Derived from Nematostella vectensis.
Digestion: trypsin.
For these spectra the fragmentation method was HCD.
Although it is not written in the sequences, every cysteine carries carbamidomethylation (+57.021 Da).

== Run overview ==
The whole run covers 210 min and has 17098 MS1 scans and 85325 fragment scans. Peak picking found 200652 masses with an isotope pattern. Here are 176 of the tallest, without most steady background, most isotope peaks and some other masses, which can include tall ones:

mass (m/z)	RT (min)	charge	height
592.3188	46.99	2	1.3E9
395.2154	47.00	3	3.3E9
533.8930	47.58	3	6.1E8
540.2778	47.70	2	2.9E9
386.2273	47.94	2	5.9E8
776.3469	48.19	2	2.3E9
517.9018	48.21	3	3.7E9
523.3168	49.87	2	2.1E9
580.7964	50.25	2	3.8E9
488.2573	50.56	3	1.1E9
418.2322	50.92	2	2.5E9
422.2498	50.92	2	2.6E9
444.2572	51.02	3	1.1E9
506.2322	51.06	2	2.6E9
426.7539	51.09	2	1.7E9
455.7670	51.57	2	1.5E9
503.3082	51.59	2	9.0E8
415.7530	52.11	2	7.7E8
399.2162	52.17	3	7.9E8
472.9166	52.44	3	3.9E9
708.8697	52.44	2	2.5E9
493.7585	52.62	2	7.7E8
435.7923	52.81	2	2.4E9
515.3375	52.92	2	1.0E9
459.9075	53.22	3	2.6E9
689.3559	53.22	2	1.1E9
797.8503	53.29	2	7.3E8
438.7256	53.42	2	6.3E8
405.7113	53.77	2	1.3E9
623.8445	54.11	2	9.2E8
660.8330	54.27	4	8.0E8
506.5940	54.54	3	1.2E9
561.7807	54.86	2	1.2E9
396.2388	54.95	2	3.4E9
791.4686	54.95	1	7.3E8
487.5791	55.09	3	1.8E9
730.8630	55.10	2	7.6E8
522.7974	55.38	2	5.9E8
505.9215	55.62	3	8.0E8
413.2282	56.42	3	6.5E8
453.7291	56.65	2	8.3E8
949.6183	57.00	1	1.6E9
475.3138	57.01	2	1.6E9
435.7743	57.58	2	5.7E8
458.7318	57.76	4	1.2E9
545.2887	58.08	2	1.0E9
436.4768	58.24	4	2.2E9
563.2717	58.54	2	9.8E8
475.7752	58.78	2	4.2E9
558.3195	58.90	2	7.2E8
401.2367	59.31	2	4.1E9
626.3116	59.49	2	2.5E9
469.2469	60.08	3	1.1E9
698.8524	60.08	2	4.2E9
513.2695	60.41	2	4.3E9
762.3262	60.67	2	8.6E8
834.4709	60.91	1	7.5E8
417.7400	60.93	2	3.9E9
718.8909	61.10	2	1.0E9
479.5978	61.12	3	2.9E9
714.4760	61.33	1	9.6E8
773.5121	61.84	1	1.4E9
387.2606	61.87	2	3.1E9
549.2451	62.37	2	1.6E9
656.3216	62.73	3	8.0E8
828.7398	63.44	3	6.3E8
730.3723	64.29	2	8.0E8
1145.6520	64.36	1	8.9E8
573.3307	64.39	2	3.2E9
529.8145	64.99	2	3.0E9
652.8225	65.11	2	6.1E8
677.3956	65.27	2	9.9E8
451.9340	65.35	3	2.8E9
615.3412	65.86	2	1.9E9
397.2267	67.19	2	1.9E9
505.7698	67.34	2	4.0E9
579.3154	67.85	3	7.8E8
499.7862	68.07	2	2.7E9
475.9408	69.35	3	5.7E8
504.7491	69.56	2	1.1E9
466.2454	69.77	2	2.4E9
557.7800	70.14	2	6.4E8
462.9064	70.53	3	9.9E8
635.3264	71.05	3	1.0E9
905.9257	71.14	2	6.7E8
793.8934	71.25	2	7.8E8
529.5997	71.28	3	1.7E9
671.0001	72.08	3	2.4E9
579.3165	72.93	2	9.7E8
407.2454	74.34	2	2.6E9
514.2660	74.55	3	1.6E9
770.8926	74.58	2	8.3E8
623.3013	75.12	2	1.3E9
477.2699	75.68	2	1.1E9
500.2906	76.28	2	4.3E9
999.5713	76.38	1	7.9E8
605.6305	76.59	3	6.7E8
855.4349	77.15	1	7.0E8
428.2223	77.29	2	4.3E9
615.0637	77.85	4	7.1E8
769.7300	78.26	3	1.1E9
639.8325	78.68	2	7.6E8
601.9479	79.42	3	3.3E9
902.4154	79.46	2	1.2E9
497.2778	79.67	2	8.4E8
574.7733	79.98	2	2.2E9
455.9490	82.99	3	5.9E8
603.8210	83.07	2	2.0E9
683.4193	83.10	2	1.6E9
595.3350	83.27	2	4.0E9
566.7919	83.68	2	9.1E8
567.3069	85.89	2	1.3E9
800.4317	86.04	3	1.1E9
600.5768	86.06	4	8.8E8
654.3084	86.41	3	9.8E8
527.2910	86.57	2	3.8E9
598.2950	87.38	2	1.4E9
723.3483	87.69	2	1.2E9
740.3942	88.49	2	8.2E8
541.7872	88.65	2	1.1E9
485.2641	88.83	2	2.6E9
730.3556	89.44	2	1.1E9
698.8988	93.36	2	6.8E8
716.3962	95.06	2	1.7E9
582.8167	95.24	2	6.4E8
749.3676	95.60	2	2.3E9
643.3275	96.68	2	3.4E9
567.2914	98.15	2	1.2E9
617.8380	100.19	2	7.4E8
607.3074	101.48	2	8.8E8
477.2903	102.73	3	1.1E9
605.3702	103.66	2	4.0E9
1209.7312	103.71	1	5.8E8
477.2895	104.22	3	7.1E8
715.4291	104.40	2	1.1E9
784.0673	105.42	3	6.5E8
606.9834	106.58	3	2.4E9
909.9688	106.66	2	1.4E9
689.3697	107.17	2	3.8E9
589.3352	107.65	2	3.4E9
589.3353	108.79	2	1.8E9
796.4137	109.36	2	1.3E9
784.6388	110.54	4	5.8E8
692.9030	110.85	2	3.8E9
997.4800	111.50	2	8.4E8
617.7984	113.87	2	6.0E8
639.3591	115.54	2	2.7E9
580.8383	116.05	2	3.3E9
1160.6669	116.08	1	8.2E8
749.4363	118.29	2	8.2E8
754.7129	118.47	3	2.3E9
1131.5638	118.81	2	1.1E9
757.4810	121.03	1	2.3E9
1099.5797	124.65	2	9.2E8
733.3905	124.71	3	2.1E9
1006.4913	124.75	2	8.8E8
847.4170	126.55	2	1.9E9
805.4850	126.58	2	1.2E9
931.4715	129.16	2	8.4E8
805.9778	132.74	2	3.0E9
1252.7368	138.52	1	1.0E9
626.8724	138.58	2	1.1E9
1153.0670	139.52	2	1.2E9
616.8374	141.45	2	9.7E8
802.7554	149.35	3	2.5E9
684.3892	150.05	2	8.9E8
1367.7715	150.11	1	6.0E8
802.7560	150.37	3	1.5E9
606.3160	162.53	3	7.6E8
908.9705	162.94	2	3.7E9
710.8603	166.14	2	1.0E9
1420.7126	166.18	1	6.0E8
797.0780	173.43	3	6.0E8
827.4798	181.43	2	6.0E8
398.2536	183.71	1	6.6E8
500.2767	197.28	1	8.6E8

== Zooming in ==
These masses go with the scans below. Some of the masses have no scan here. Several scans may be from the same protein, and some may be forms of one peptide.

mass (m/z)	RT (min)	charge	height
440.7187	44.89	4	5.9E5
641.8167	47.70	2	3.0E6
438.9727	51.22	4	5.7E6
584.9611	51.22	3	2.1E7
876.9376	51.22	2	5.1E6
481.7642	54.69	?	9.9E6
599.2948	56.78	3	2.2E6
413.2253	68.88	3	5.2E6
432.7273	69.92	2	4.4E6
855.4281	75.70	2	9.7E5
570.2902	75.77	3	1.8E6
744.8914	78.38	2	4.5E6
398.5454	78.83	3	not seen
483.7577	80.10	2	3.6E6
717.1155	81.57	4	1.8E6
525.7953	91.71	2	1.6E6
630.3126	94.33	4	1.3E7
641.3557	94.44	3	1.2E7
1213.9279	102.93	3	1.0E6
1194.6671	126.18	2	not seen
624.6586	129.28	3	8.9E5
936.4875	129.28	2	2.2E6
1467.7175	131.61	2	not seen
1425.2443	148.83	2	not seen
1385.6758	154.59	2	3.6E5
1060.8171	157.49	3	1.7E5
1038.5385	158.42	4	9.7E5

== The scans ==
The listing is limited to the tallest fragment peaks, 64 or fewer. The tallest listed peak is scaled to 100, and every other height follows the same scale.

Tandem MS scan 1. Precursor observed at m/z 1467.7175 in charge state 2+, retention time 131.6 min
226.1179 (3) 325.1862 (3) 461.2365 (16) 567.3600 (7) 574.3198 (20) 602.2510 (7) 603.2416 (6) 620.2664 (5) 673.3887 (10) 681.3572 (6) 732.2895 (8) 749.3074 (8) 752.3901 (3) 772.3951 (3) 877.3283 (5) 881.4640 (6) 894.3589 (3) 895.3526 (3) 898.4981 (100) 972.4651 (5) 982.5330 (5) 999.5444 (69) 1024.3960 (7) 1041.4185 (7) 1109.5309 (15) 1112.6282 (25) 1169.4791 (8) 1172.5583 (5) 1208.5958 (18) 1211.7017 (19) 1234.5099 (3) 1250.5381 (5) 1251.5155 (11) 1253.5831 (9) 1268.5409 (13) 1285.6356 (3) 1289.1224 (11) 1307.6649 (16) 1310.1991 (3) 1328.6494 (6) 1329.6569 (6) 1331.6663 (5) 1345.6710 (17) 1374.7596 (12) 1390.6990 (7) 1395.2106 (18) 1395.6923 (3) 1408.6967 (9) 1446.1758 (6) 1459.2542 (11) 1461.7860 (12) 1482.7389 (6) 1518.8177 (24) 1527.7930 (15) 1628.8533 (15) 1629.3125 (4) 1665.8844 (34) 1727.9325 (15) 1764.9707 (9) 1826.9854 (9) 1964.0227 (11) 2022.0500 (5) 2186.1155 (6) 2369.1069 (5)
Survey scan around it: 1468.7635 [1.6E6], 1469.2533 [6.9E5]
Peak identities:
y8+	898.4981
y9+	999.5444
y15+	1665.8844
y10+	1112.6282
y14+	1518.8177
y5+	574.3198
y11+	1211.7017
y4+	461.2365
b10+	1268.5409
y13+	1461.7860
y12+	1374.7596
b10-NH3+	1251.5155
y6+	673.3887
y16+	1764.9707
b6-NH3+	732.2895
b6+	749.3074
b9+	1169.4791
b5-H2O+	602.2510
b8-NH3+	1024.3960
b8+	1041.4185
y8-NH3+	881.4640
b5-NH3+	603.2416
internal PQVLNE	681.3572
b5+	620.2664
y18+	2022.0500
b10-H2O+	1250.5381
internal PQV	325.1862
internal PQ	226.1179
b7-NH3+	895.3526
b7-H2O+	894.3589
Candidate: FNTQEEYEQVFGSYVITPQVLNEAK as its M+1 isotope (firm, 99%)
From: Multifunctional protein CAD (NEMVEDRAFT_v1g189113, A7SF31)

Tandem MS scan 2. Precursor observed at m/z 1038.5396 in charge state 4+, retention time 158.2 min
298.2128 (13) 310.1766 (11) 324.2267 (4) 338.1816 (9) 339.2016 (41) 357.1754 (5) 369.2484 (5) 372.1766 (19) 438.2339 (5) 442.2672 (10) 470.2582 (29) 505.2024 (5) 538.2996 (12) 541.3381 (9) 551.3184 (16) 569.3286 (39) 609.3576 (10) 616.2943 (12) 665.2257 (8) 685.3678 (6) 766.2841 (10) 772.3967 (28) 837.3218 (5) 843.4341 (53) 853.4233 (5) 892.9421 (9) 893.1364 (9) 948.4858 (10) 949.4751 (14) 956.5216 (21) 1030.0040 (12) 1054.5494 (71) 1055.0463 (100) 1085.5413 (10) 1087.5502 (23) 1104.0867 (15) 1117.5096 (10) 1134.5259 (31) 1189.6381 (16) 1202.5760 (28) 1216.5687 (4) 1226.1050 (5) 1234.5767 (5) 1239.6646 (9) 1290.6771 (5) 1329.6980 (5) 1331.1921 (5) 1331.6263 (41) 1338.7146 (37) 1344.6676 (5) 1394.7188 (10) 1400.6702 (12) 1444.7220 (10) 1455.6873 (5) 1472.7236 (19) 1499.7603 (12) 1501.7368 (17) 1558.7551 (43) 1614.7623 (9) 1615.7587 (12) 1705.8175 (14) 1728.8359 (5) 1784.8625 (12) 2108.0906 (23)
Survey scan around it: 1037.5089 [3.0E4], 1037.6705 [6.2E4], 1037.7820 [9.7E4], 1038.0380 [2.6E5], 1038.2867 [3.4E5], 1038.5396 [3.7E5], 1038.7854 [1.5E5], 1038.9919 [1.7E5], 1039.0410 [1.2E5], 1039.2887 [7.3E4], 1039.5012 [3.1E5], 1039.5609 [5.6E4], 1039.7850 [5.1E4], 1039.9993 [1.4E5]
Peak identities:
y17++ iso1	1055.0463
y17++	1054.5494
internal PLQ	339.2016
internal PTTGLV	569.3286
y23++	1338.7146
b10+	1134.5259
y17+	2108.0906
b13+	1472.7236
y4+	551.3184
y18++	1104.0867
y15++	949.4751
b3+	298.2128
y14+	1784.8625
y12+ iso1	1615.7587
y10+	1400.6702
y2+	310.1766
y7+	948.4858
internal PLLGID	609.3576
y8+	1085.5413
a13+	1444.7220
b10-NH3+	1117.5096
y21++	1239.6646
y12+	1614.7623
y14++	892.9421
b13-NH3+	1455.6873
b4+	369.2484
y3+	438.2339
b12+	1344.6676
y23-H2O++	1329.6980
internal FNQD	505.2024
internal PTTG	357.1754
internal PLL	324.2267
Candidate: LAIATCFNQDPLQPTTGLVPLLGIDVWEHAYYLQYK as its M+3 isotope (firm, 99%)
From: Superoxide dismutase (NEMVEDRAFT_v1g236349, A7RHP7)

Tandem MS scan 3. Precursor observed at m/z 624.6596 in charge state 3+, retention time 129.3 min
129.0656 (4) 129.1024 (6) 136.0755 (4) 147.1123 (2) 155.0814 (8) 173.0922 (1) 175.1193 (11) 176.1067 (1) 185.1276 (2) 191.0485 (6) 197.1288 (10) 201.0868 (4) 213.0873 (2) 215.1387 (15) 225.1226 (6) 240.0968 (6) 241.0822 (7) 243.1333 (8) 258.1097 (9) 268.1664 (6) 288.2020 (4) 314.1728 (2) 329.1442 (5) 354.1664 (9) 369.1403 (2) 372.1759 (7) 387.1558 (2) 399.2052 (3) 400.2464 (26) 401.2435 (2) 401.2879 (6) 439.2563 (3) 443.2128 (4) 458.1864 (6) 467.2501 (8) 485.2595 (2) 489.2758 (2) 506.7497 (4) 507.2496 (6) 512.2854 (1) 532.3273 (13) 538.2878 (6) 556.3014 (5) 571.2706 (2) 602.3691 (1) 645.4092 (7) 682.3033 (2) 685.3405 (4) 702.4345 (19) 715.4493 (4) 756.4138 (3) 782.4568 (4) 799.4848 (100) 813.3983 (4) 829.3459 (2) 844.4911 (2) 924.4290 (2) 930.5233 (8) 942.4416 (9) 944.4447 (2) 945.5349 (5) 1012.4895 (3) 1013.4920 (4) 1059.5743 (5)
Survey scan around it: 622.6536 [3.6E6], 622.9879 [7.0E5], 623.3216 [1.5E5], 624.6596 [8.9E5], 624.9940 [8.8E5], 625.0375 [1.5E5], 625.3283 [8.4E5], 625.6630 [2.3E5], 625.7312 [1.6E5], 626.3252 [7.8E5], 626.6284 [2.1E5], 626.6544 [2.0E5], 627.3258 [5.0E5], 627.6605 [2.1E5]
Peak identities:
y7+	799.4848
y7++	400.2464
y6+	702.4345
a2+	215.1387
y4+	532.3273
y1+	175.1193
internal EQ	258.1097
b3-H2O+	354.1664
b8+	942.4416
b4-H2O+	467.2501
y8+	930.5233
internal PG	155.0814
b2+	243.1333
b3+	372.1759
y5+	645.4092
internal AEQE	458.1864
internal EQ-H2O	240.0968
b2-H2O+	225.1226
internal PGL	268.1664
b5-H2O+	538.2878
y3+	401.2879
y9+	1059.5743
b5+	556.3014
internal AEQ	329.1442
internal AE	201.0868
internal EIAE	443.2128
b6+	685.3405
y7-NH3+	782.4568
y2+	288.2020
b7+	813.3983
internal MPGL	399.2052
b8-H2O+	924.4290
internal IA	185.1276
b4+	485.2595
internal EIA	314.1728
internal AE-CO	173.0922
Candidate: EIEIAEQEMPGLMLLR (firm, 99%)
From: Adenosylhomocysteinase (NEMVEDRAFT_v1g192745, A7SRK8)

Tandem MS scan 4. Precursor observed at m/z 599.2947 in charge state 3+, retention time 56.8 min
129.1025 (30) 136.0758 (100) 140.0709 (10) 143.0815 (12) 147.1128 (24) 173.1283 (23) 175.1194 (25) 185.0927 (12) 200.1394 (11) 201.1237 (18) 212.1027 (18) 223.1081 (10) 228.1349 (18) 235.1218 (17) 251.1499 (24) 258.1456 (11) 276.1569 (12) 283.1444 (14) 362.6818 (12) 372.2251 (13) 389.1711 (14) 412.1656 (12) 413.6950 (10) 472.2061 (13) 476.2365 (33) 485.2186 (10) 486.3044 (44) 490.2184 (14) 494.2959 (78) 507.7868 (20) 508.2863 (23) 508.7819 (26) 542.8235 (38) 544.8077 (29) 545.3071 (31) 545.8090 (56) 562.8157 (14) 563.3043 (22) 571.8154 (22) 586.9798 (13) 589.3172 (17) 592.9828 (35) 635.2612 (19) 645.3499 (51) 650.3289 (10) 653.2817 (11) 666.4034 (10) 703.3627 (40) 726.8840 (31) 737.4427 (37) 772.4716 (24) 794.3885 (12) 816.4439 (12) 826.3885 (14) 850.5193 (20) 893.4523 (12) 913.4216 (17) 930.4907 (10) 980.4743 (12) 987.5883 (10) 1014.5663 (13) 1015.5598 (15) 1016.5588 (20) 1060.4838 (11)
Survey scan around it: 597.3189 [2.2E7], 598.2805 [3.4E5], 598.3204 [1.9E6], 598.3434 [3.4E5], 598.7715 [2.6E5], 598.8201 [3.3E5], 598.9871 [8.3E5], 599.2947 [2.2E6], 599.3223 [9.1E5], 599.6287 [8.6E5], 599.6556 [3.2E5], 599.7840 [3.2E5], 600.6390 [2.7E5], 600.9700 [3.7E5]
Peak identities:
imm. Y	136.0758
y6+	703.3627
y4+	476.2365
y1-H2O+	129.1025
y1+	147.1128
y10-H2O++	563.3043
b5-H2O+	635.2612
y5+	589.3172
b3+	389.1711
b4+	490.2184
b4-H2O+	472.2061
y2+	276.1569
y7+	816.4439
b5+	653.2817
y2-H2O+	258.1456
y8+	930.4907
Candidate: (carb)-HHATYVNNLNIAEEK (fair, 80%)
From: Superoxide dismutase (NEMVEDRAFT_v1g236349, A7RHP7), if the peptide is right

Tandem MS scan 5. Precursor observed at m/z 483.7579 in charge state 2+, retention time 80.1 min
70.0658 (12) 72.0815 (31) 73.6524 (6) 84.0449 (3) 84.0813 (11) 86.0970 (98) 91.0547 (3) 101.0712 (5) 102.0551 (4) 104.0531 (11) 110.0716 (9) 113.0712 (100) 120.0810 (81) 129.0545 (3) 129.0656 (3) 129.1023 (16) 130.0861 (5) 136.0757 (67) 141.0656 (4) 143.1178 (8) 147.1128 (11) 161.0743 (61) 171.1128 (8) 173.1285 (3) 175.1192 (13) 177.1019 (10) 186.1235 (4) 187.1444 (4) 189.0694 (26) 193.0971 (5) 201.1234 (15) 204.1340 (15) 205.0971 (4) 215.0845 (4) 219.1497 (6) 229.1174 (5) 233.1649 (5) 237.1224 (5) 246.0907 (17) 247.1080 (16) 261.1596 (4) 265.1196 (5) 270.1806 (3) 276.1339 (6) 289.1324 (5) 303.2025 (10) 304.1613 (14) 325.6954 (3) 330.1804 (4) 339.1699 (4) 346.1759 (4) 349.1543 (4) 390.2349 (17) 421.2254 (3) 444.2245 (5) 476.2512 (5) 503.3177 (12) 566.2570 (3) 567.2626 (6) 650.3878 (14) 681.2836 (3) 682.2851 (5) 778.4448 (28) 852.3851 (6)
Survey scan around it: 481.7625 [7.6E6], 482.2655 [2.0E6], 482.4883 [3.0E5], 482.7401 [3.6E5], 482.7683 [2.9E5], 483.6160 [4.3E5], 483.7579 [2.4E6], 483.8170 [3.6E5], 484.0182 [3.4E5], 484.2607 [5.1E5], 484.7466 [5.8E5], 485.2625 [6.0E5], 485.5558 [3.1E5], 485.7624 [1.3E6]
Peak identities:
imm. L/I	86.0970
imm. F	120.0810
a2+	161.0743
imm. V	72.0815
y8+	778.4448
b2+	189.0694
y4+	390.2349
b3+	246.0907
y1-H2O+	129.1023
internal LS	201.1234
y2+	204.1340
y6+	650.3878
y5+	503.3177
imm. K-NH3	84.0813
imm. M	104.0531
y1+	147.1128
y3+	303.2025
internal GAF	276.1339
internal FL-CO	233.1649
y1-NH3+	130.0861
internal GA-CO	101.0712
y2-H2O+	186.1235
internal FL	261.1596
y6++	325.6954
internal LS-CO	173.1285
internal GA	129.0656
Candidate: GMGAFLSVGK (firm, 99%)
From: Cytosol aminopeptidase (NEMVEDRAFT_v1g247890, A7SX56)

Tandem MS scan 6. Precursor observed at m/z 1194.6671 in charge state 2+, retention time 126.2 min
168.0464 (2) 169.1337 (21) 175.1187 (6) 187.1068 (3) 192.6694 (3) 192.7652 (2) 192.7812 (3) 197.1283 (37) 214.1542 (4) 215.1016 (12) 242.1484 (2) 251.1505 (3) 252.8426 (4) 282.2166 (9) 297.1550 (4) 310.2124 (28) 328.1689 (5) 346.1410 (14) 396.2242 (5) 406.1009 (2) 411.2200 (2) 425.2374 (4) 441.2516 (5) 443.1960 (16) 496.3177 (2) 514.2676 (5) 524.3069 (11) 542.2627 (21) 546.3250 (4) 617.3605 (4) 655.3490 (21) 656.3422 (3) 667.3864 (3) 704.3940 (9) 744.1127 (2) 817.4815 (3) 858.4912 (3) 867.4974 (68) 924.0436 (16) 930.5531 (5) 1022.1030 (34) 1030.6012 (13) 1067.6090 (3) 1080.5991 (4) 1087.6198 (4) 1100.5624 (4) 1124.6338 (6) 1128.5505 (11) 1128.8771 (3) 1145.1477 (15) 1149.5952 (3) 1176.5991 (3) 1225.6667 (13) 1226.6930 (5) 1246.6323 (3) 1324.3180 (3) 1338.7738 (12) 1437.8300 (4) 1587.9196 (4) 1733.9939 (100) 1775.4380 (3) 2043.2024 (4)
Peak identities:
y17+	1733.9939
y17++	867.4974
internal PV	197.1283
y20++	1022.1030
internal PVI	310.2124
b6+	655.3490
b5+	542.2627
internal PV-CO	169.1337
y18++	924.0436
b4+	443.1960
b3+	346.1410
y12+	1225.6667
b2+	215.1016
y13+	1338.7738
y7+	704.3940
y11+	1124.6338
y9+	930.5531
internal PAQV	396.2242
internal VMP	328.1689
internal MPVI	441.2516
a5+	514.2676
internal PAQ	297.1550
y14+	1437.8300
y5+	546.3250
y6+	617.3605
y21++	1087.6198
internal QL-CO	214.1542
y20+	2043.2024
y8+	817.4815
internal HI	251.1505
a2+	187.1068
y10+	1067.6090
y17-H2O++	858.4912
internal QL	242.1484
Candidate: DVMPVIPAQVITGHILSAGQLTK (firm, 99%)
From: Multifunctional protein CAD (NEMVEDRAFT_v1g189113, A7SF31)

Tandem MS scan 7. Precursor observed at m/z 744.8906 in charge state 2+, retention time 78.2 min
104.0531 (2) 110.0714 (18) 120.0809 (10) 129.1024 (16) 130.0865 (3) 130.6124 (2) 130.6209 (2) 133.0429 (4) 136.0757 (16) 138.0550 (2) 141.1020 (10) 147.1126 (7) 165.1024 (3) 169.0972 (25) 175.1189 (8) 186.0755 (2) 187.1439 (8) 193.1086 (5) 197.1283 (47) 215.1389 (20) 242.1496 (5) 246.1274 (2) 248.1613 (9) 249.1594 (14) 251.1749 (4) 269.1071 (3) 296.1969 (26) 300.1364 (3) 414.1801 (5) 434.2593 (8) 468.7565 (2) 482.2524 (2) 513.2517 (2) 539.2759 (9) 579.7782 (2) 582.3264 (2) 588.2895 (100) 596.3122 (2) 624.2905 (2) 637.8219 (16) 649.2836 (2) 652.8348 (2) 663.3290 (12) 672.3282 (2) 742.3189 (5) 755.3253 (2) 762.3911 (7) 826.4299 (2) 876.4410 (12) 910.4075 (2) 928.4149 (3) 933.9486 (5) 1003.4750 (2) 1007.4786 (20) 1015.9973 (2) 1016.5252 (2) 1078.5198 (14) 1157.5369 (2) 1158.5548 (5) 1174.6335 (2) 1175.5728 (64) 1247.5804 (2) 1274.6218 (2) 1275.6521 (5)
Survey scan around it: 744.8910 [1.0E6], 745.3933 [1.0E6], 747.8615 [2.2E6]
Peak identities:
y11++	588.2895
y11+	1175.5728
b2-H2O+	197.1283
b3-H2O+	296.1969
internal PA	169.0972
y9+	1007.4786
b2+	215.1389
y12++	637.8219
y1-H2O+	129.1024
y10+	1078.5198
y6+	663.3290
y8+	876.4410
internal PA-CO	141.1020
y2+	248.1613
a2+	187.1439
y4+	434.2593
y1+	147.1126
y7+	762.3911
y11-NH3+	1158.5548
internal PAMN	414.1801
y1-NH3+	130.0865
internal PAM	300.1364
internal PAMNV	513.2517
imm. M	104.0531
y11-NH3++	579.7782
Candidate: LTVPAMNVNDSVTK (firm, 99%)
From: Adenosylhomocysteinase (NEMVEDRAFT_v1g192745, A7SRK8)

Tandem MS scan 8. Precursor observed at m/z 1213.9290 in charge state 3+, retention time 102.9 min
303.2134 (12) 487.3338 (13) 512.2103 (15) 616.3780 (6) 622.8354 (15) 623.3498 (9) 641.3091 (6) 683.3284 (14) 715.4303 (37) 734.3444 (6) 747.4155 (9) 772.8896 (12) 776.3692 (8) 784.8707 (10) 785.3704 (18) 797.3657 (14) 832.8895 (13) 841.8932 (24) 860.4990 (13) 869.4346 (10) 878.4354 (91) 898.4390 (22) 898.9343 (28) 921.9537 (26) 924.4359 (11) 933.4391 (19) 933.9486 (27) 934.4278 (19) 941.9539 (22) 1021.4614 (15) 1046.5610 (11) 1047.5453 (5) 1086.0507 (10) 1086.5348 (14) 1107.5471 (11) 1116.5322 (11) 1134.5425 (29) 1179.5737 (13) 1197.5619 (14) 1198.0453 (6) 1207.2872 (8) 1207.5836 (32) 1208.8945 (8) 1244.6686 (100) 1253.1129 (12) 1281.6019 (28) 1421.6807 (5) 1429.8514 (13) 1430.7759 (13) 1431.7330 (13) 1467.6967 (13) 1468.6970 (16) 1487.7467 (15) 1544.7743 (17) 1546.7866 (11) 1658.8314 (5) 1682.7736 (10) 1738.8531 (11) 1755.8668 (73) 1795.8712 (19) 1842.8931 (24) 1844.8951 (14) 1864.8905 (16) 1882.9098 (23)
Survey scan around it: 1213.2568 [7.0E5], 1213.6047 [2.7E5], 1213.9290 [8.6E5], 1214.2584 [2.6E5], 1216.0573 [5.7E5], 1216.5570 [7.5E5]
Peak identities:
y11+	1244.6686
y17++	878.4354
y17+	1755.8668
parent-NH3+++	1207.5836
b11+	1134.5425
b16++ iso1	898.9343
b12+	1281.6019
b17-NH3++ iso1	933.9486
y18++	921.9537
b15++	841.8932
y18+	1842.8931
b17+	1882.9098
b17++	941.9539
b16++	898.4390
b9+	934.4278
b17-NH3++	933.4391
b16+	1795.8712
b14++ iso1	785.3704
y15+	1544.7743
b13+ iso1	1468.6970
b17-H2O+	1864.8905
internal PNGGGE	512.2103
y11++	622.8354
y14+	1487.7467
b10+	1021.4614
b8+	797.3657
b23++	1197.5619
b7+	683.3284
b15-H2O++	832.8895
y4+	487.3338
y7+	860.4990
b13+	1467.6967
y2+	303.2134
y15++	772.8896
y17-NH3+	1738.8531
y9+	1046.5610
b11-H2O+	1116.5322
b14++	784.8707
b15+	1682.7736
y17-H2O++	869.4346
y21++	1086.0507
y6+	747.4155
b14-NH3++	776.3692
b13++	734.3444
b12++	641.3091
y5+	616.3780
y16+	1658.8314
Candidate: FNGGGHLNHSIFWTNLSPNGGGEPTGELMEAIKR as its M+2 isotope (firm, 99%)
From: Superoxide dismutase (NEMVEDRAFT_v1g236349, A7RHP7)

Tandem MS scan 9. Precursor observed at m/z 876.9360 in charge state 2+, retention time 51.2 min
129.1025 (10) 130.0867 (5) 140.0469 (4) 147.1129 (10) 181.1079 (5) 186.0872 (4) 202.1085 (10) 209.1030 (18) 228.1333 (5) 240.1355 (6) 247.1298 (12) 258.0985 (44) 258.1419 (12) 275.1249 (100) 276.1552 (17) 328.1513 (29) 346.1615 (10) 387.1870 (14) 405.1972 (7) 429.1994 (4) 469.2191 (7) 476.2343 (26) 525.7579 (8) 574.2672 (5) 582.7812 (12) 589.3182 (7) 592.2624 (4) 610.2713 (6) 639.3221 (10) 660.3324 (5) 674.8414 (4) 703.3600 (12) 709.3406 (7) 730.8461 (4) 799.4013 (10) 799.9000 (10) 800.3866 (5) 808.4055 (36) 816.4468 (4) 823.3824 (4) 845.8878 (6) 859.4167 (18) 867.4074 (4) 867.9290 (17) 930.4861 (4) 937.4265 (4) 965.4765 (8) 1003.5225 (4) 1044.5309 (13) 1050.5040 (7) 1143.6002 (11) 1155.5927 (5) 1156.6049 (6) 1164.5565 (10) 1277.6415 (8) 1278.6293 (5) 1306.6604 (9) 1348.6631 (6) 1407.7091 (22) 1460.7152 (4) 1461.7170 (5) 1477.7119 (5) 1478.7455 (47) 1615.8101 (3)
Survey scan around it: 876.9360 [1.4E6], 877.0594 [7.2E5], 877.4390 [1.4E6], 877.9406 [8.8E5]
Peak identities:
b2+	275.1249
y13+	1478.7455
y14++	808.4055
b3-H2O+	328.1513
y4+	476.2343
y12+	1407.7091
internal HA	209.1030
parent-H2O++	867.9290
y2+	276.1552
y3-H2O+	387.1870
y9+	1044.5309
a2+	247.1298
y2-H2O+	258.1419
y6+	703.3600
b10++	582.7812
y10+	1143.6002
y14-NH3++	799.9000
b3+	346.1615
y1+	147.1129
y1-H2O+	129.1025
b10+	1164.5565
b11++	639.3221
y14-H2O++	799.4013
y11+	1306.6604
b9++	525.7579
b11+	1277.6415
y3+	405.1972
b9+	1050.5040
b8++	469.2191
b6+	709.3406
y5+	589.3182
b12+	1348.6631
b5+	610.2713
b10-NH3++	574.2672
y1-NH3+	130.0867
y13-NH3+	1461.7170
b13+	1477.7119
internal NL	228.1333
internal HA-CO	181.1079
y8+	930.4861
b4-H2O+	429.1994
b12++	674.8414
y7+	816.4468
b5-H2O+	592.2624
b13-NH3++	730.8461
b8+	937.4265
b7+	823.3824
y14+	1615.8101
Candidate: HHATYVNNLNIAEEK (firm, 99%)
From: Superoxide dismutase (NEMVEDRAFT_v1g236349, A7RHP7)

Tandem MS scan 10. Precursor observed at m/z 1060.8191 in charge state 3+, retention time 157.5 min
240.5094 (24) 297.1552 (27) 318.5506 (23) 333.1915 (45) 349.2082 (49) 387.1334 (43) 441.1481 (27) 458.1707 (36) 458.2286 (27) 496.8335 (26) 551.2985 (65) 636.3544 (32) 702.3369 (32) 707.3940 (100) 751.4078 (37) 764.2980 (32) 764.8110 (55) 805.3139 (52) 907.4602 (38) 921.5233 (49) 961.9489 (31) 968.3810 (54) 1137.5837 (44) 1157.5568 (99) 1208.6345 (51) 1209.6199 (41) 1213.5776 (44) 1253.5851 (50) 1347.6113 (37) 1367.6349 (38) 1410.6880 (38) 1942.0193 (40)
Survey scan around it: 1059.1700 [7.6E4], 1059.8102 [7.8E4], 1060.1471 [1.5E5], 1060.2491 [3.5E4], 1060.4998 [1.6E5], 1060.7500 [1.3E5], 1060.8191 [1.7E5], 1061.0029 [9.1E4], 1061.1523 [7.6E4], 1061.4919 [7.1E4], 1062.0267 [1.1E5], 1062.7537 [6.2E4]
Peak identities:
y4+	551.2985
b7+	968.3810
b6+	805.3139
y11+	1208.6345
y8+	921.5233
y2+	333.1915
y10+	1137.5837
y13+	1410.6880
y6+	751.4078
Candidate: WCACNIYSTQNEVAAAMAESGLSIFAWK as its M+2 isotope (good, 85%)
From: Adenosylhomocysteinase (NEMVEDRAFT_v1g192745, A7SRK8)

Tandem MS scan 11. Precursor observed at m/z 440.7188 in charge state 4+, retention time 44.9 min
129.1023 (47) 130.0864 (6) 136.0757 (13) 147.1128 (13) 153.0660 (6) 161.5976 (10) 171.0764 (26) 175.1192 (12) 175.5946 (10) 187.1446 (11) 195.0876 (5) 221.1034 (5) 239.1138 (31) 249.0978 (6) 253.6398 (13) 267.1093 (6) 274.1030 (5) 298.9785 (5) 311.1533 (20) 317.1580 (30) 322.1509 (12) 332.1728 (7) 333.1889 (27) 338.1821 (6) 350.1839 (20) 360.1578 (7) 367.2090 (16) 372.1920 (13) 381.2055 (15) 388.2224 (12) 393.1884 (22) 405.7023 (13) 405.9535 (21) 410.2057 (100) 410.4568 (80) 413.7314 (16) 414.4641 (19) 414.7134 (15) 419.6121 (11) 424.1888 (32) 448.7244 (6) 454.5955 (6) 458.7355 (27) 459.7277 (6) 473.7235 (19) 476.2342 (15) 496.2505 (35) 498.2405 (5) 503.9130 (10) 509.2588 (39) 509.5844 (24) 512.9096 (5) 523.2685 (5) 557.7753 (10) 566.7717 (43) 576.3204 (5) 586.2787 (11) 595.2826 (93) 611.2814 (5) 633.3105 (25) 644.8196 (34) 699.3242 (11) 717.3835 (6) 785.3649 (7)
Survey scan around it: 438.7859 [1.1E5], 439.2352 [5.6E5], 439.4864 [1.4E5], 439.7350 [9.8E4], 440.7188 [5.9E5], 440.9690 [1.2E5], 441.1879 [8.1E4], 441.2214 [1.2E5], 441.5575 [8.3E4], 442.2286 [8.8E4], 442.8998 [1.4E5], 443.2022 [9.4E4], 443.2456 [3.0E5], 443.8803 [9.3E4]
Peak identities: -
Candidate: no confident match

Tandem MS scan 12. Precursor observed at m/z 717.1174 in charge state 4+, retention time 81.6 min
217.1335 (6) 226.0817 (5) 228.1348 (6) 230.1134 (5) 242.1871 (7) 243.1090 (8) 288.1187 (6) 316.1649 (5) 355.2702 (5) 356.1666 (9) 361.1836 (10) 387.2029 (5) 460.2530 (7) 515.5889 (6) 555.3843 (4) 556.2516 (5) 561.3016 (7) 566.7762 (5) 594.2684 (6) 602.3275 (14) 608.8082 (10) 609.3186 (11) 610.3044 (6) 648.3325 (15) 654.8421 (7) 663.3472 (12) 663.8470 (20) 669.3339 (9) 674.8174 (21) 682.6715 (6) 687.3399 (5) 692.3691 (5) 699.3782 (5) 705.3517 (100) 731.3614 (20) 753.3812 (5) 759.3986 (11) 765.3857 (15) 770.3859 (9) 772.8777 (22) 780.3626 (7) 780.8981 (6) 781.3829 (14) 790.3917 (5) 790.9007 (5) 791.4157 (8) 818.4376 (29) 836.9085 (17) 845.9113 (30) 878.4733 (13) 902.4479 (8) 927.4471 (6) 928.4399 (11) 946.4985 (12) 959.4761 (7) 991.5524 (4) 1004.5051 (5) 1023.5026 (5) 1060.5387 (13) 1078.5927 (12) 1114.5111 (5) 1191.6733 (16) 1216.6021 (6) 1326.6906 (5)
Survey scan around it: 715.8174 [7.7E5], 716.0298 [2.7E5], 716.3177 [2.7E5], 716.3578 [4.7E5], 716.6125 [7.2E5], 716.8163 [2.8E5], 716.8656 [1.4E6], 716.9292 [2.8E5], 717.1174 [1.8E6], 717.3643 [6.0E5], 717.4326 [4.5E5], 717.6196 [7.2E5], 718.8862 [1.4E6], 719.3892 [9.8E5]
Peak identities:
y7+	705.3517
b15++	845.9113
y8+	818.4376
b14-H2O++	772.8777
b12++	674.8174
b13++	731.3614
b15-H2O++	836.9085
y6+	648.3325
y10+	1060.5387
y9+	946.4985
y3+	361.1836
b6+	669.3339
b3+	356.1666
b7+	770.3859
b16++	902.4479
internal NQ	243.1090
y4+	460.2530
b17++	959.4761
y5+	561.3016
b11++	610.3044
internal IN	228.1348
b18+++	682.6715
b9+	1004.5051
internal TQ	230.1134
b5+	556.2516
y7-H2O+	687.3399
b18++	1023.5026
b10++	566.7762
Candidate: AFHAELTPHQSEITQINQLGSTVGER as its M+2 isotope (firm, 99%)
From: Microtubule-actin cross-linking factor 1 (NEMVEDRAFT_v1g189121, A7SF35)

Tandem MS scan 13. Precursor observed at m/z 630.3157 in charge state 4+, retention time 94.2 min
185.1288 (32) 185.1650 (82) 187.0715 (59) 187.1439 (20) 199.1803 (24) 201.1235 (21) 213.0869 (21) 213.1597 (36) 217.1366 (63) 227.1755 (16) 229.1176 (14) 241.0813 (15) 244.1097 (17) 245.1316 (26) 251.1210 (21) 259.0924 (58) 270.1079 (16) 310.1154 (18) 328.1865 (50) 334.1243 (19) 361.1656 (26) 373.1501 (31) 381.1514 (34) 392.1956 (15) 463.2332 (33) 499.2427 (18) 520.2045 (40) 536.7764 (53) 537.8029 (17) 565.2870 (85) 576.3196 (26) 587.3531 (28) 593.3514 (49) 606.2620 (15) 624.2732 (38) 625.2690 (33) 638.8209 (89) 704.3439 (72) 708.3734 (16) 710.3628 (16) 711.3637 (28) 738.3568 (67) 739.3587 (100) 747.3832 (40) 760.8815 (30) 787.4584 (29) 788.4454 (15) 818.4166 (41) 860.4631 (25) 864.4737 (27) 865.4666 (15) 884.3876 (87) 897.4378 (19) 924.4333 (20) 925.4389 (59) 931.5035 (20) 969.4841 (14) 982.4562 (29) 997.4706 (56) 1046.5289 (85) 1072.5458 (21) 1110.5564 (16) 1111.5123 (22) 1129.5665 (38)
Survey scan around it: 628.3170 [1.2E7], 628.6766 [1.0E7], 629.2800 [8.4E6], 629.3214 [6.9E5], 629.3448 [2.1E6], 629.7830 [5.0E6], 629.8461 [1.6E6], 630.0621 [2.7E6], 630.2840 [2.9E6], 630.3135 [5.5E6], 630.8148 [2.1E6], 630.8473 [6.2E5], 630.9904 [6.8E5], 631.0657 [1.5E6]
Peak identities:
y12++	638.8209
b8+	884.3876
y11++	565.2870
y13++	704.3439
b9+	997.4706
y10++	536.7764
y7+	747.3832
y11+	1129.5665
b6+	624.2732
y14++	760.8815
y6+	587.3531
b7++	361.1656
y8+	860.4631
y10+	1072.5458
b9++	499.2427
internal HGD	310.1154
internal GPD	270.1079
b10+	1110.5564
b6-H2O+	606.2620
a9+	969.4841
Candidate: NLHGDSPYLIMFGPDICGPGTKK as its M+1 isotope (good, 90%)
From: Calreticulin (NEMVEDRAFT_v1g61368, A7RK57)

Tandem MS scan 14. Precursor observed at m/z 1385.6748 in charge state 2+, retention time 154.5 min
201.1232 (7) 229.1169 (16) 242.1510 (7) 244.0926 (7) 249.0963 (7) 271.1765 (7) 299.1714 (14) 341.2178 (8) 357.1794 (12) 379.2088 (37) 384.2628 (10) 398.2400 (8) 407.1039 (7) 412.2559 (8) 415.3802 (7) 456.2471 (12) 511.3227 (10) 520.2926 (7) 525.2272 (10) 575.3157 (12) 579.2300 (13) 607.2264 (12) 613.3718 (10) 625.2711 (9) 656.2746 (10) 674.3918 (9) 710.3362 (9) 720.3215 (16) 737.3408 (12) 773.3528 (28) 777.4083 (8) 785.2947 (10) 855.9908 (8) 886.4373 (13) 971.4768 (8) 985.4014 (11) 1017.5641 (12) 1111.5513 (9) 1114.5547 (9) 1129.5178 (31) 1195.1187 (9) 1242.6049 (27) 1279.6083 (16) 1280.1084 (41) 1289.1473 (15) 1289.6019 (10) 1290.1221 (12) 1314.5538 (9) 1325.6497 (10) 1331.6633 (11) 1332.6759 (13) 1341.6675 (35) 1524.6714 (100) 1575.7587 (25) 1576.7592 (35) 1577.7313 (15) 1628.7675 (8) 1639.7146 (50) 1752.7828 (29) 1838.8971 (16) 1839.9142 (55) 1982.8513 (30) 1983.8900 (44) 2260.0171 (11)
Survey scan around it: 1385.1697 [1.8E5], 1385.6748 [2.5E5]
Peak identities:
y13+	1524.6714
y14+	1639.7146
y3+	379.2088
y17+	1982.8513
y15+	1752.7828
b4+	299.1714
b10+	1017.5641
a5+	384.2628
y6+	785.2947
b6+	511.3227
y11+	1314.5538
y5+	625.2711
b7+	674.3918
b5+	412.2559
internal GAIV	341.2178
internal CMD	407.1039
a4+	271.1765
internal LGA	242.1510
Candidate: GLGAIVYITEIDPICGLQACMDGFR as its M+1 isotope (firm, 99%)
From: Adenosylhomocysteinase (NEMVEDRAFT_v1g192745, A7SRK8)

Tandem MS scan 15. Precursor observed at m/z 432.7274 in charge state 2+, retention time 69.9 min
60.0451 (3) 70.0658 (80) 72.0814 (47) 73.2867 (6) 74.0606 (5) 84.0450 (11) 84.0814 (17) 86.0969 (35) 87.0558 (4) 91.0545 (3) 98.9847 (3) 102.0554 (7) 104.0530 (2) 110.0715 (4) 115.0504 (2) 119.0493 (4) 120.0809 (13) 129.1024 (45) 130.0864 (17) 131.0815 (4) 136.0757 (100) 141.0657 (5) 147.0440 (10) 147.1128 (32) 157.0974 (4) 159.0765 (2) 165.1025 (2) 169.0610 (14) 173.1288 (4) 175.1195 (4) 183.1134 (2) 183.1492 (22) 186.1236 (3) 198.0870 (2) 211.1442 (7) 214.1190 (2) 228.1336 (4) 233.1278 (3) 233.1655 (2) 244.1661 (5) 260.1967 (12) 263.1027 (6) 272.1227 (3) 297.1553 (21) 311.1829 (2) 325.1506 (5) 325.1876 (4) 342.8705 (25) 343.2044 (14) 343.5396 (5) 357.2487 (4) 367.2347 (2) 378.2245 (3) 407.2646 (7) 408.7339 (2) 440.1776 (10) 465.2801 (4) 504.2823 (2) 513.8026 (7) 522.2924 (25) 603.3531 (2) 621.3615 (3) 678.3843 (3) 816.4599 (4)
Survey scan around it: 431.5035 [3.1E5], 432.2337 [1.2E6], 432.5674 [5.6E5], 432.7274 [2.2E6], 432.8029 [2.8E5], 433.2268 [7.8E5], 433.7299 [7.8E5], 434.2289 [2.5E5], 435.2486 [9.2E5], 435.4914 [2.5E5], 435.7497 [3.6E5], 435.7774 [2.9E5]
Peak identities:
imm. V	72.0814
y1-H2O+	129.1024
imm. L/I	86.0969
y1+	147.1128
y4+	522.2924
y1-NH3+	130.0864
imm. K-NH3	84.0814
b2-H2O+	169.0610
imm. F	120.0809
y2+	260.1967
imm. E-H2O	84.0450
b5-H2O+	440.1776
y3+	407.2646
a1+	102.0554
b4-H2O+	325.1506
internal GVD	272.1227
y6+	678.3843
y5+	621.3615
a2+	159.0765
y5++	311.1829
y5-H2O+	603.3531
internal GGV	214.1190
y4-H2O+	504.2823
Candidate: EGGVDFLK (firm, 99%)
From: Multifunctional protein CAD (NEMVEDRAFT_v1g189113, A7SF31)

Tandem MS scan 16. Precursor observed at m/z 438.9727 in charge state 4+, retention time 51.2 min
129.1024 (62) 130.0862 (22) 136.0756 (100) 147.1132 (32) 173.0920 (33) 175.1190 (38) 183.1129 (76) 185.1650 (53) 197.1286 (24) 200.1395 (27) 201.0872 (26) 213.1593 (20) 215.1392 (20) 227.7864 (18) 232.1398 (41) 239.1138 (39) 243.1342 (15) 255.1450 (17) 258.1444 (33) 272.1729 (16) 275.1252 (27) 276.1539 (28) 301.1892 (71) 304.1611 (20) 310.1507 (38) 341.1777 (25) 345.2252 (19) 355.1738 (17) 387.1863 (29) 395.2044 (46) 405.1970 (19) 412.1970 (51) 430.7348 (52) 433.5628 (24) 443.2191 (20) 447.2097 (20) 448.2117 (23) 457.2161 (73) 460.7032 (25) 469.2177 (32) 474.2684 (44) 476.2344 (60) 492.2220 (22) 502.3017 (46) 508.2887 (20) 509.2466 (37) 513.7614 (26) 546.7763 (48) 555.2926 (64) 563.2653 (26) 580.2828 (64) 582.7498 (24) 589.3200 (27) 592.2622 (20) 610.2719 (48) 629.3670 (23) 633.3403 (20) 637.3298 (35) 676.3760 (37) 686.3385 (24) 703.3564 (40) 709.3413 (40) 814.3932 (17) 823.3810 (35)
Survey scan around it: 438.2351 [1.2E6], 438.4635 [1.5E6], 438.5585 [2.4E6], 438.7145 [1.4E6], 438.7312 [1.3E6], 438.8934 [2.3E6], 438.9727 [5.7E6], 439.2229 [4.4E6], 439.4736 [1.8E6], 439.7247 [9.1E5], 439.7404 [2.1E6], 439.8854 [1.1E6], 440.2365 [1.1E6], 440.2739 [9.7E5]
The same neutral mass as scan 9, at another charge and at about the same time. Recurring here: that scan's b7+, b8++, y1+, y2+, y3+, y4+, y5+ and y6+.
Peak identities:
imm. Y	136.0756
y1-H2O+	129.1024
y4+	476.2344
b7++	412.1970
b5+	610.2719
y6+	703.3564
b6+	709.3413
internal HAT	310.1507
b7+	823.3810
y2-H2O+	258.1444
b8++	469.2177
y1+	147.1132
y3-H2O+	387.1863
y2+	276.1539
y5+	589.3200
b2+	275.1252
y9-H2O++	513.7614
b8-NH3++	460.7032
y6-NH3+	686.3385
y1-NH3+	130.0862
b4+	447.2097
b5-H2O+	592.2622
y3+	405.1970
b6++	355.1738
Candidate: HHATYVNNLNIAEEK (firm, 99%)
From: Superoxide dismutase (NEMVEDRAFT_v1g236349, A7RHP7)

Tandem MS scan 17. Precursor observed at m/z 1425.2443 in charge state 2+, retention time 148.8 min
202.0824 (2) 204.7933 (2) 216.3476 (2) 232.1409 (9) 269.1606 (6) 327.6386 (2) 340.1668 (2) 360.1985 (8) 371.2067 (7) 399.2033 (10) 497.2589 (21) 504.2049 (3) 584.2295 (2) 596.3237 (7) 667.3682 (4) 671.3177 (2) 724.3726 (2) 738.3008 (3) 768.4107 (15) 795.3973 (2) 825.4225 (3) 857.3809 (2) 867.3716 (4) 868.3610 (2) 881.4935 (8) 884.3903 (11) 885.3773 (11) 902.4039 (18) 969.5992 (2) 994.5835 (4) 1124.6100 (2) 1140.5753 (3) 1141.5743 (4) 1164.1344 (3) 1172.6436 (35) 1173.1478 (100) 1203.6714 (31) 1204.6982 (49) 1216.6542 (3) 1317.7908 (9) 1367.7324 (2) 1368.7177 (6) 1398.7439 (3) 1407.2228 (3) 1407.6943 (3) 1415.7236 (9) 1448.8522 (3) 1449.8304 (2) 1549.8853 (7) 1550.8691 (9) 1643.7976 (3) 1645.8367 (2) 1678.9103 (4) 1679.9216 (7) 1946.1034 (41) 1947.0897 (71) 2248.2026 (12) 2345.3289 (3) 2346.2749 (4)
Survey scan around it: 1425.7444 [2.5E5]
Peak identities:
y22++ iso1	1173.1478
y11+	1204.6982
y18+	1946.1034
y22++	1172.6436
y4+	497.2589
b9+	902.4039
y7+	768.4107
b9-NH3+	885.3773
b9-H2O+	884.3903
internal PPGF	399.2033
y12+	1317.7908
parent-NH3++	1415.7236
y2+	232.1409
y8+	881.4935
y3+	360.1985
y5+	596.3237
y14+	1549.8853
y15+ iso1	1679.9216
y6+	667.3682
y15+	1678.9103
y9+	994.5835
b8-NH3+	738.3008
b5+	504.2049
b16+	1643.7976
y22-NH3++	1164.1344
y13+	1448.8522
b2+	202.0824
b6-NH3+	584.2295
Candidate: NSTNSPPGFPGLETMLPLLLTAVHQGR as its M+2 isotope (firm, 99%)
From: Multifunctional protein CAD (NEMVEDRAFT_v1g189113, A7SF31)

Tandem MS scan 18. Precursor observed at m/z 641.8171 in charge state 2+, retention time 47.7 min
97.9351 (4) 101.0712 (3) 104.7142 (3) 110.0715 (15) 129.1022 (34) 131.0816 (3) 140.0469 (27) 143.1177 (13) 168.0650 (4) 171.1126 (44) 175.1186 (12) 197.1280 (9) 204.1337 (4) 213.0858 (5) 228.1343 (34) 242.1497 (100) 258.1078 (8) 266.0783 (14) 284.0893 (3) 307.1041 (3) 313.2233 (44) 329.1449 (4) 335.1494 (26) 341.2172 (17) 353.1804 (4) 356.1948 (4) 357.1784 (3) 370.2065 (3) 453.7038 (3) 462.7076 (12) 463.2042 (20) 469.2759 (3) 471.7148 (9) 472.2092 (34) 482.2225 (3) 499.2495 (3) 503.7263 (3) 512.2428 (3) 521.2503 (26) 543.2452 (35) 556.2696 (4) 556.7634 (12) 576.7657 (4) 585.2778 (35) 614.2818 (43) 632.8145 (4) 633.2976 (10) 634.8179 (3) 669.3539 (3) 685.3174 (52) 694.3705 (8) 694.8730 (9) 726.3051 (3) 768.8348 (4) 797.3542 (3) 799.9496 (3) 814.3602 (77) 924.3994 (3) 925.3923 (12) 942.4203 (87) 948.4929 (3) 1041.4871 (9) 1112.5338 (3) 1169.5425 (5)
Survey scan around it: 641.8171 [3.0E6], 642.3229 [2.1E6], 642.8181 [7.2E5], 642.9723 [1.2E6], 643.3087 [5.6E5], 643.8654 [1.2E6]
Peak identities:
b3+	242.1497
y8+	942.4203
y7+	814.3602
y6+	685.3174
b2+	171.1126
a4+	313.2233
y5+	614.2818
y4+	543.2452
y11++	585.2778
internal VQ	228.1343
y3+	472.2092
y9++	521.2503
y2+	335.1494
y8-NH3++	463.2042
b4+	341.2172
imm. H	110.0715
a2+	143.1177
y8-NH3+	925.3923
y1+	175.1186
y10++	556.7634
y8-H2O++	462.7076
y9+	1041.4871
y8++	471.7148
internal QE	258.1078
y11+	1169.5425
internal QEA	329.1449
y11-NH3++	576.7657
internal GAVQ	356.1948
parent-H2O++	632.8145
imm. Q	101.0712
b7+	669.3539
y8-H2O+	924.3994
y10+	1112.5338
b10+	948.4929
internal VQE	357.1784
b5+	469.2759
y9-H2O++	512.2428
Candidate: IGAVQEAAAHCR (firm, 99%)
From: Multifunctional protein CAD (NEMVEDRAFT_v1g189113, A7SF31)

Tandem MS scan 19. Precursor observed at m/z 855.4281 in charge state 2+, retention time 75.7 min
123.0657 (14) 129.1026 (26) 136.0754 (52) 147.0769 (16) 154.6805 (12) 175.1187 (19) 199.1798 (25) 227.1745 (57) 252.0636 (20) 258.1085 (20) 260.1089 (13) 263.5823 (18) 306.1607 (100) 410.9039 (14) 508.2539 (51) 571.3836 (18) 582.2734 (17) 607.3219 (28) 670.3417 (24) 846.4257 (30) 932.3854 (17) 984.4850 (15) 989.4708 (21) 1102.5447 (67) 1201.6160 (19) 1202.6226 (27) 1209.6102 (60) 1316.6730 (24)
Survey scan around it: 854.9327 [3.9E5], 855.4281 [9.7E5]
Peak identities:
y2+	306.1607
y9+	1102.5447
b4+	508.2539
parent-NH3++	846.4257
b5+	607.3219
y10+ iso1	1202.6226
y8+	989.4708
b2+	258.1085
y10+	1201.6160
y1+	175.1187
Candidate: EQLHVIFNVAHDMR as its M+1 isotope (good, 85%)
From: Multifunctional protein CAD (NEMVEDRAFT_v1g189113, A7SF31)

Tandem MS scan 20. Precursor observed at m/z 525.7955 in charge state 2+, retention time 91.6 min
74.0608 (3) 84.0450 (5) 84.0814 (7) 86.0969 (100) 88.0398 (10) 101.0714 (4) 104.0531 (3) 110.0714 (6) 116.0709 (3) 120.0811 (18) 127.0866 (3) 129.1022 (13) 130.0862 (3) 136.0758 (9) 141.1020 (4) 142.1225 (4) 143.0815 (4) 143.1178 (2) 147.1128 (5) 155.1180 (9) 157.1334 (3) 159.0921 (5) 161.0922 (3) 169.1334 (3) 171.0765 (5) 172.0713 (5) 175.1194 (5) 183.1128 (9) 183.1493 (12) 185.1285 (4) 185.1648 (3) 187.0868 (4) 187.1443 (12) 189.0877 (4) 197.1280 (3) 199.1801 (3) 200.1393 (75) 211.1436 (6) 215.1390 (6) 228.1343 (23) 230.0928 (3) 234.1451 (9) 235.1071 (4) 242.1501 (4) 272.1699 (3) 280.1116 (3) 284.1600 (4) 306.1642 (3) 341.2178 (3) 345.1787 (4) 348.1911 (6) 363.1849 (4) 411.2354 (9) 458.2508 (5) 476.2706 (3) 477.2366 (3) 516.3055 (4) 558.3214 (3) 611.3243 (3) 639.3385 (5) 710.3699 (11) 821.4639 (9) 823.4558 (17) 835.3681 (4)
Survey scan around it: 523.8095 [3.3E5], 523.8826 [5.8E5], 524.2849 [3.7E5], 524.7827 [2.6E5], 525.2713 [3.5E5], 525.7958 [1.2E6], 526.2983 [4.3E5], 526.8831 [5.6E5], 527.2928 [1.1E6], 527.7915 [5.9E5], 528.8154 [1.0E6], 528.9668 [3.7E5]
Peak identities:
imm. L/I	86.0969
a2+	200.1393
b2+	228.1343
y7+	823.4558
y1-H2O+	129.1022
y6+	710.3699
imm. Y	136.0758
y2+	234.1451
imm. K-NH3	84.0814
internal IAY	348.1911
y5+	639.3385
y1+	147.1128
imm. E-H2O	84.0450
y3-H2O+	345.1787
y3+	363.1849
internal IA	185.1285
internal AY	235.1071
internal IA-CO	157.1334
y1-NH3+	130.0862
y4+	476.2706
b3+	341.2178
internal AYLE	477.2366
Candidate: NIIAYLESK (firm, 99%)
From: Thioredoxin domain-containing protein (NEMVEDRAFT_v1g237233, A7SG87)

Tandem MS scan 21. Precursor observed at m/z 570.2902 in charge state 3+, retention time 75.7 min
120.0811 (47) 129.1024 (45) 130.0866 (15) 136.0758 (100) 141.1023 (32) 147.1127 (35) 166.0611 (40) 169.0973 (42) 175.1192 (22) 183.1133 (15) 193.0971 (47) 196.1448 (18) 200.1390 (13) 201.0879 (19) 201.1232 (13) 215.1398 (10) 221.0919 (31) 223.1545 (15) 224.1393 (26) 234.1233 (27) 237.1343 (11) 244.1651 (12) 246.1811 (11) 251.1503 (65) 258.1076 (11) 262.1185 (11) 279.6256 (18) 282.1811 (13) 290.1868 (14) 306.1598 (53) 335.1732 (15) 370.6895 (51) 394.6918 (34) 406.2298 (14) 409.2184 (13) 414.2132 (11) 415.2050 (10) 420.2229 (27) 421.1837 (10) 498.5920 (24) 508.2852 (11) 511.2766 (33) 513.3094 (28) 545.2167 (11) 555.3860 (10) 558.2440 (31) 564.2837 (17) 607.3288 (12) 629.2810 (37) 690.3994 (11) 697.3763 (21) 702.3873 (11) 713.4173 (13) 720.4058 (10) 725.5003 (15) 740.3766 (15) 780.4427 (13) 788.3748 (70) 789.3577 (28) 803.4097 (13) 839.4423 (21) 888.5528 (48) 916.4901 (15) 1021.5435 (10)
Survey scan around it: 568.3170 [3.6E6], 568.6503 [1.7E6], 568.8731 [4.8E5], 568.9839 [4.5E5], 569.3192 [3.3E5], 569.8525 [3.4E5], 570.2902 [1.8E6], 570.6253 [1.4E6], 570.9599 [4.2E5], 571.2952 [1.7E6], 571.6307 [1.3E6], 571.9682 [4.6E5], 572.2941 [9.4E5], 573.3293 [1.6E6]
Peak identities:
y2+	306.1598
imm. F	120.0811
y5+	629.2810
y4+	558.2440
y1+	175.1192
y4++	279.6256
parent-H2O+++	564.2837
b5+	607.3288
b2+	258.1076
b6-H2O+	702.3873
b6+	720.4058
y3+	421.1837
Candidate: EQLHVIFNVAHDMR (firm, 99%)
From: Multifunctional protein CAD (NEMVEDRAFT_v1g189113, A7SF31)

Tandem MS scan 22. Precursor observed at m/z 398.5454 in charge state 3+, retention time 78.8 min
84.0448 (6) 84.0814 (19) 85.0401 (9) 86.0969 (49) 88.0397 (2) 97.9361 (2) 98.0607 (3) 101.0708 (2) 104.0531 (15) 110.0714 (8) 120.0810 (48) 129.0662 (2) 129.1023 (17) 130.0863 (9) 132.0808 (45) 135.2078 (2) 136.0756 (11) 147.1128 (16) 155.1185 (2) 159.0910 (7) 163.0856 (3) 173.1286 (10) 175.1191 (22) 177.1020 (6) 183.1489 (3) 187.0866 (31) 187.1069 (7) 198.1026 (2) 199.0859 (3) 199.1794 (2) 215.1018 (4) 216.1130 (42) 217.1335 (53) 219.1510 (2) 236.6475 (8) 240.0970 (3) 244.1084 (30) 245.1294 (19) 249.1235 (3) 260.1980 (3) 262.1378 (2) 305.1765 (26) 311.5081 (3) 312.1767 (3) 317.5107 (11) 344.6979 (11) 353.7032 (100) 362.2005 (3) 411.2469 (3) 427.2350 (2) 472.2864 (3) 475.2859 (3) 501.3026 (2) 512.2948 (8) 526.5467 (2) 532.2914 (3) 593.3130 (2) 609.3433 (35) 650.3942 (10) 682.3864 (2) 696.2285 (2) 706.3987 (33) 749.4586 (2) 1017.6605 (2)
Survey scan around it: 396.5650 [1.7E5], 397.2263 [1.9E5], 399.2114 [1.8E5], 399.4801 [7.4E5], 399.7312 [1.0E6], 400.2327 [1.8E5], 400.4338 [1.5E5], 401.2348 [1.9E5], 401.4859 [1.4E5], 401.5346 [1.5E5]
Peak identities:
y6++	353.7032
internal PF-CO	217.1335
imm. F	120.0810
a2+	216.1130
y5+	609.3433
y6+	706.3987
b2+	244.1084
y5++	305.1765
y1+	175.1191
internal PF	245.1294
y8+++	317.5107
y6-H2O++	344.6979
y4+	512.2948
imm. H	110.0714
imm. W	159.0910
y3+	411.2469
y2+	312.1767
internal PPTVH	532.2914
y7++	427.2350
Candidate: GWPFPPTVHR (firm, 99%)
From: Multifunctional protein CAD (NEMVEDRAFT_v1g189113, A7SF31)

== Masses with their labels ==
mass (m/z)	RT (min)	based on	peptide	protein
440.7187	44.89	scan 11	not assigned	-
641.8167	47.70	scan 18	IGAVQEAAAHCR	Multifunctional protein CAD (A7SF31)
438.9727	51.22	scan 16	HHATYVNNLNIAEEK	Superoxide dismutase (A7RHP7)
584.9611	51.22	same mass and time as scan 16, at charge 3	HHATYVNNLNIAEEK	Superoxide dismutase (A7RHP7)
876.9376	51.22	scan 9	HHATYVNNLNIAEEK	Superoxide dismutase (A7RHP7)
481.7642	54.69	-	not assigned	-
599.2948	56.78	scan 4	(carb)-HHATYVNNLNIAEEK (uncertain)	Superoxide dismutase (A7RHP7), if the peptide is right
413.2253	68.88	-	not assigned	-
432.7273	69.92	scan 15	EGGVDFLK	Multifunctional protein CAD (A7SF31)
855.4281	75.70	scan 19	EQLHVIFNVAHDMR as its M+1 isotope	Multifunctional protein CAD (A7SF31)
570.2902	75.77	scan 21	EQLHVIFNVAHDMR	Multifunctional protein CAD (A7SF31)
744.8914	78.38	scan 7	LTVPAMNVNDSVTK	Adenosylhomocysteinase (A7SRK8)
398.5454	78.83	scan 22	GWPFPPTVHR	Multifunctional protein CAD (A7SF31)
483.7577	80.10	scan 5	GMGAFLSVGK	Cytosol aminopeptidase (A7SX56)
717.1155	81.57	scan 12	AFHAELTPHQSEITQINQLGSTVGER as its M+2 isotope	Microtubule-actin cross-linking factor 1 (A7SF35)
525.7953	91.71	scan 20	NIIAYLESK	Thioredoxin domain-containing protein (A7SG87)
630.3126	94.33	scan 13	NLHGDSPYLIMFGPDICGPGTKK as its M+1 isotope	Calreticulin (A7RK57)
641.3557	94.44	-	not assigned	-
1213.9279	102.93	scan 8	FNGGGHLNHSIFWTNLSPNGGGEPTGELMEAIKR as its M+2 isotope	Superoxide dismutase (A7RHP7)
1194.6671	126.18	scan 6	DVMPVIPAQVITGHILSAGQLTK	Multifunctional protein CAD (A7SF31)
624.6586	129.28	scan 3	EIEIAEQEMPGLMLLR	Adenosylhomocysteinase (A7SRK8)
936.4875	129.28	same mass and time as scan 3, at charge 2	EIEIAEQEMPGLMLLR	Adenosylhomocysteinase (A7SRK8)
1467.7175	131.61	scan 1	FNTQEEYEQVFGSYVITPQVLNEAK as its M+1 isotope	Multifunctional protein CAD (A7SF31)
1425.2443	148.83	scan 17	NSTNSPPGFPGLETMLPLLLTAVHQGR as its M+2 isotope	Multifunctional protein CAD (A7SF31)
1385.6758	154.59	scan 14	GLGAIVYITEIDPICGLQACMDGFR as its M+1 isotope	Adenosylhomocysteinase (A7SRK8)
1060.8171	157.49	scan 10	WCACNIYSTQNEVAAAMAESGLSIFAWK as its M+2 isotope	Adenosylhomocysteinase (A7SRK8)
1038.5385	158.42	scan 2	LAIATCFNQDPLQPTTGLVPLLGIDVWEHAYYLQYK as its M+3 isotope	Superoxide dismutase (A7RHP7)

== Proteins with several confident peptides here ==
- Scans 1, 6, 15, 17, 18, 19, 21 and 22: 7 peptides of Multifunctional protein CAD (NEMVEDRAFT_v1g189113, A7SF31). These scans cover residues 1705-1731, 1850-1859, 1898-1934, 1940-1947, 2014-2025 and 2138-2162 of its 2213 residues.
- Scans 2, 8, 9 and 16: 3 peptides of Superoxide dismutase (NEMVEDRAFT_v1g236349, A7RHP7). These scans cover residues 53-67, 89-122 and 158-193 of its 221 residues. Scan 4 may belong here too.
- Scans 3, 7, 10 and 14: 4 peptides of Adenosylhomocysteinase (NEMVEDRAFT_v1g192745, A7SRK8). These scans cover residues 68-83, 123-150, 220-233 and 281-305 of its 479 residues.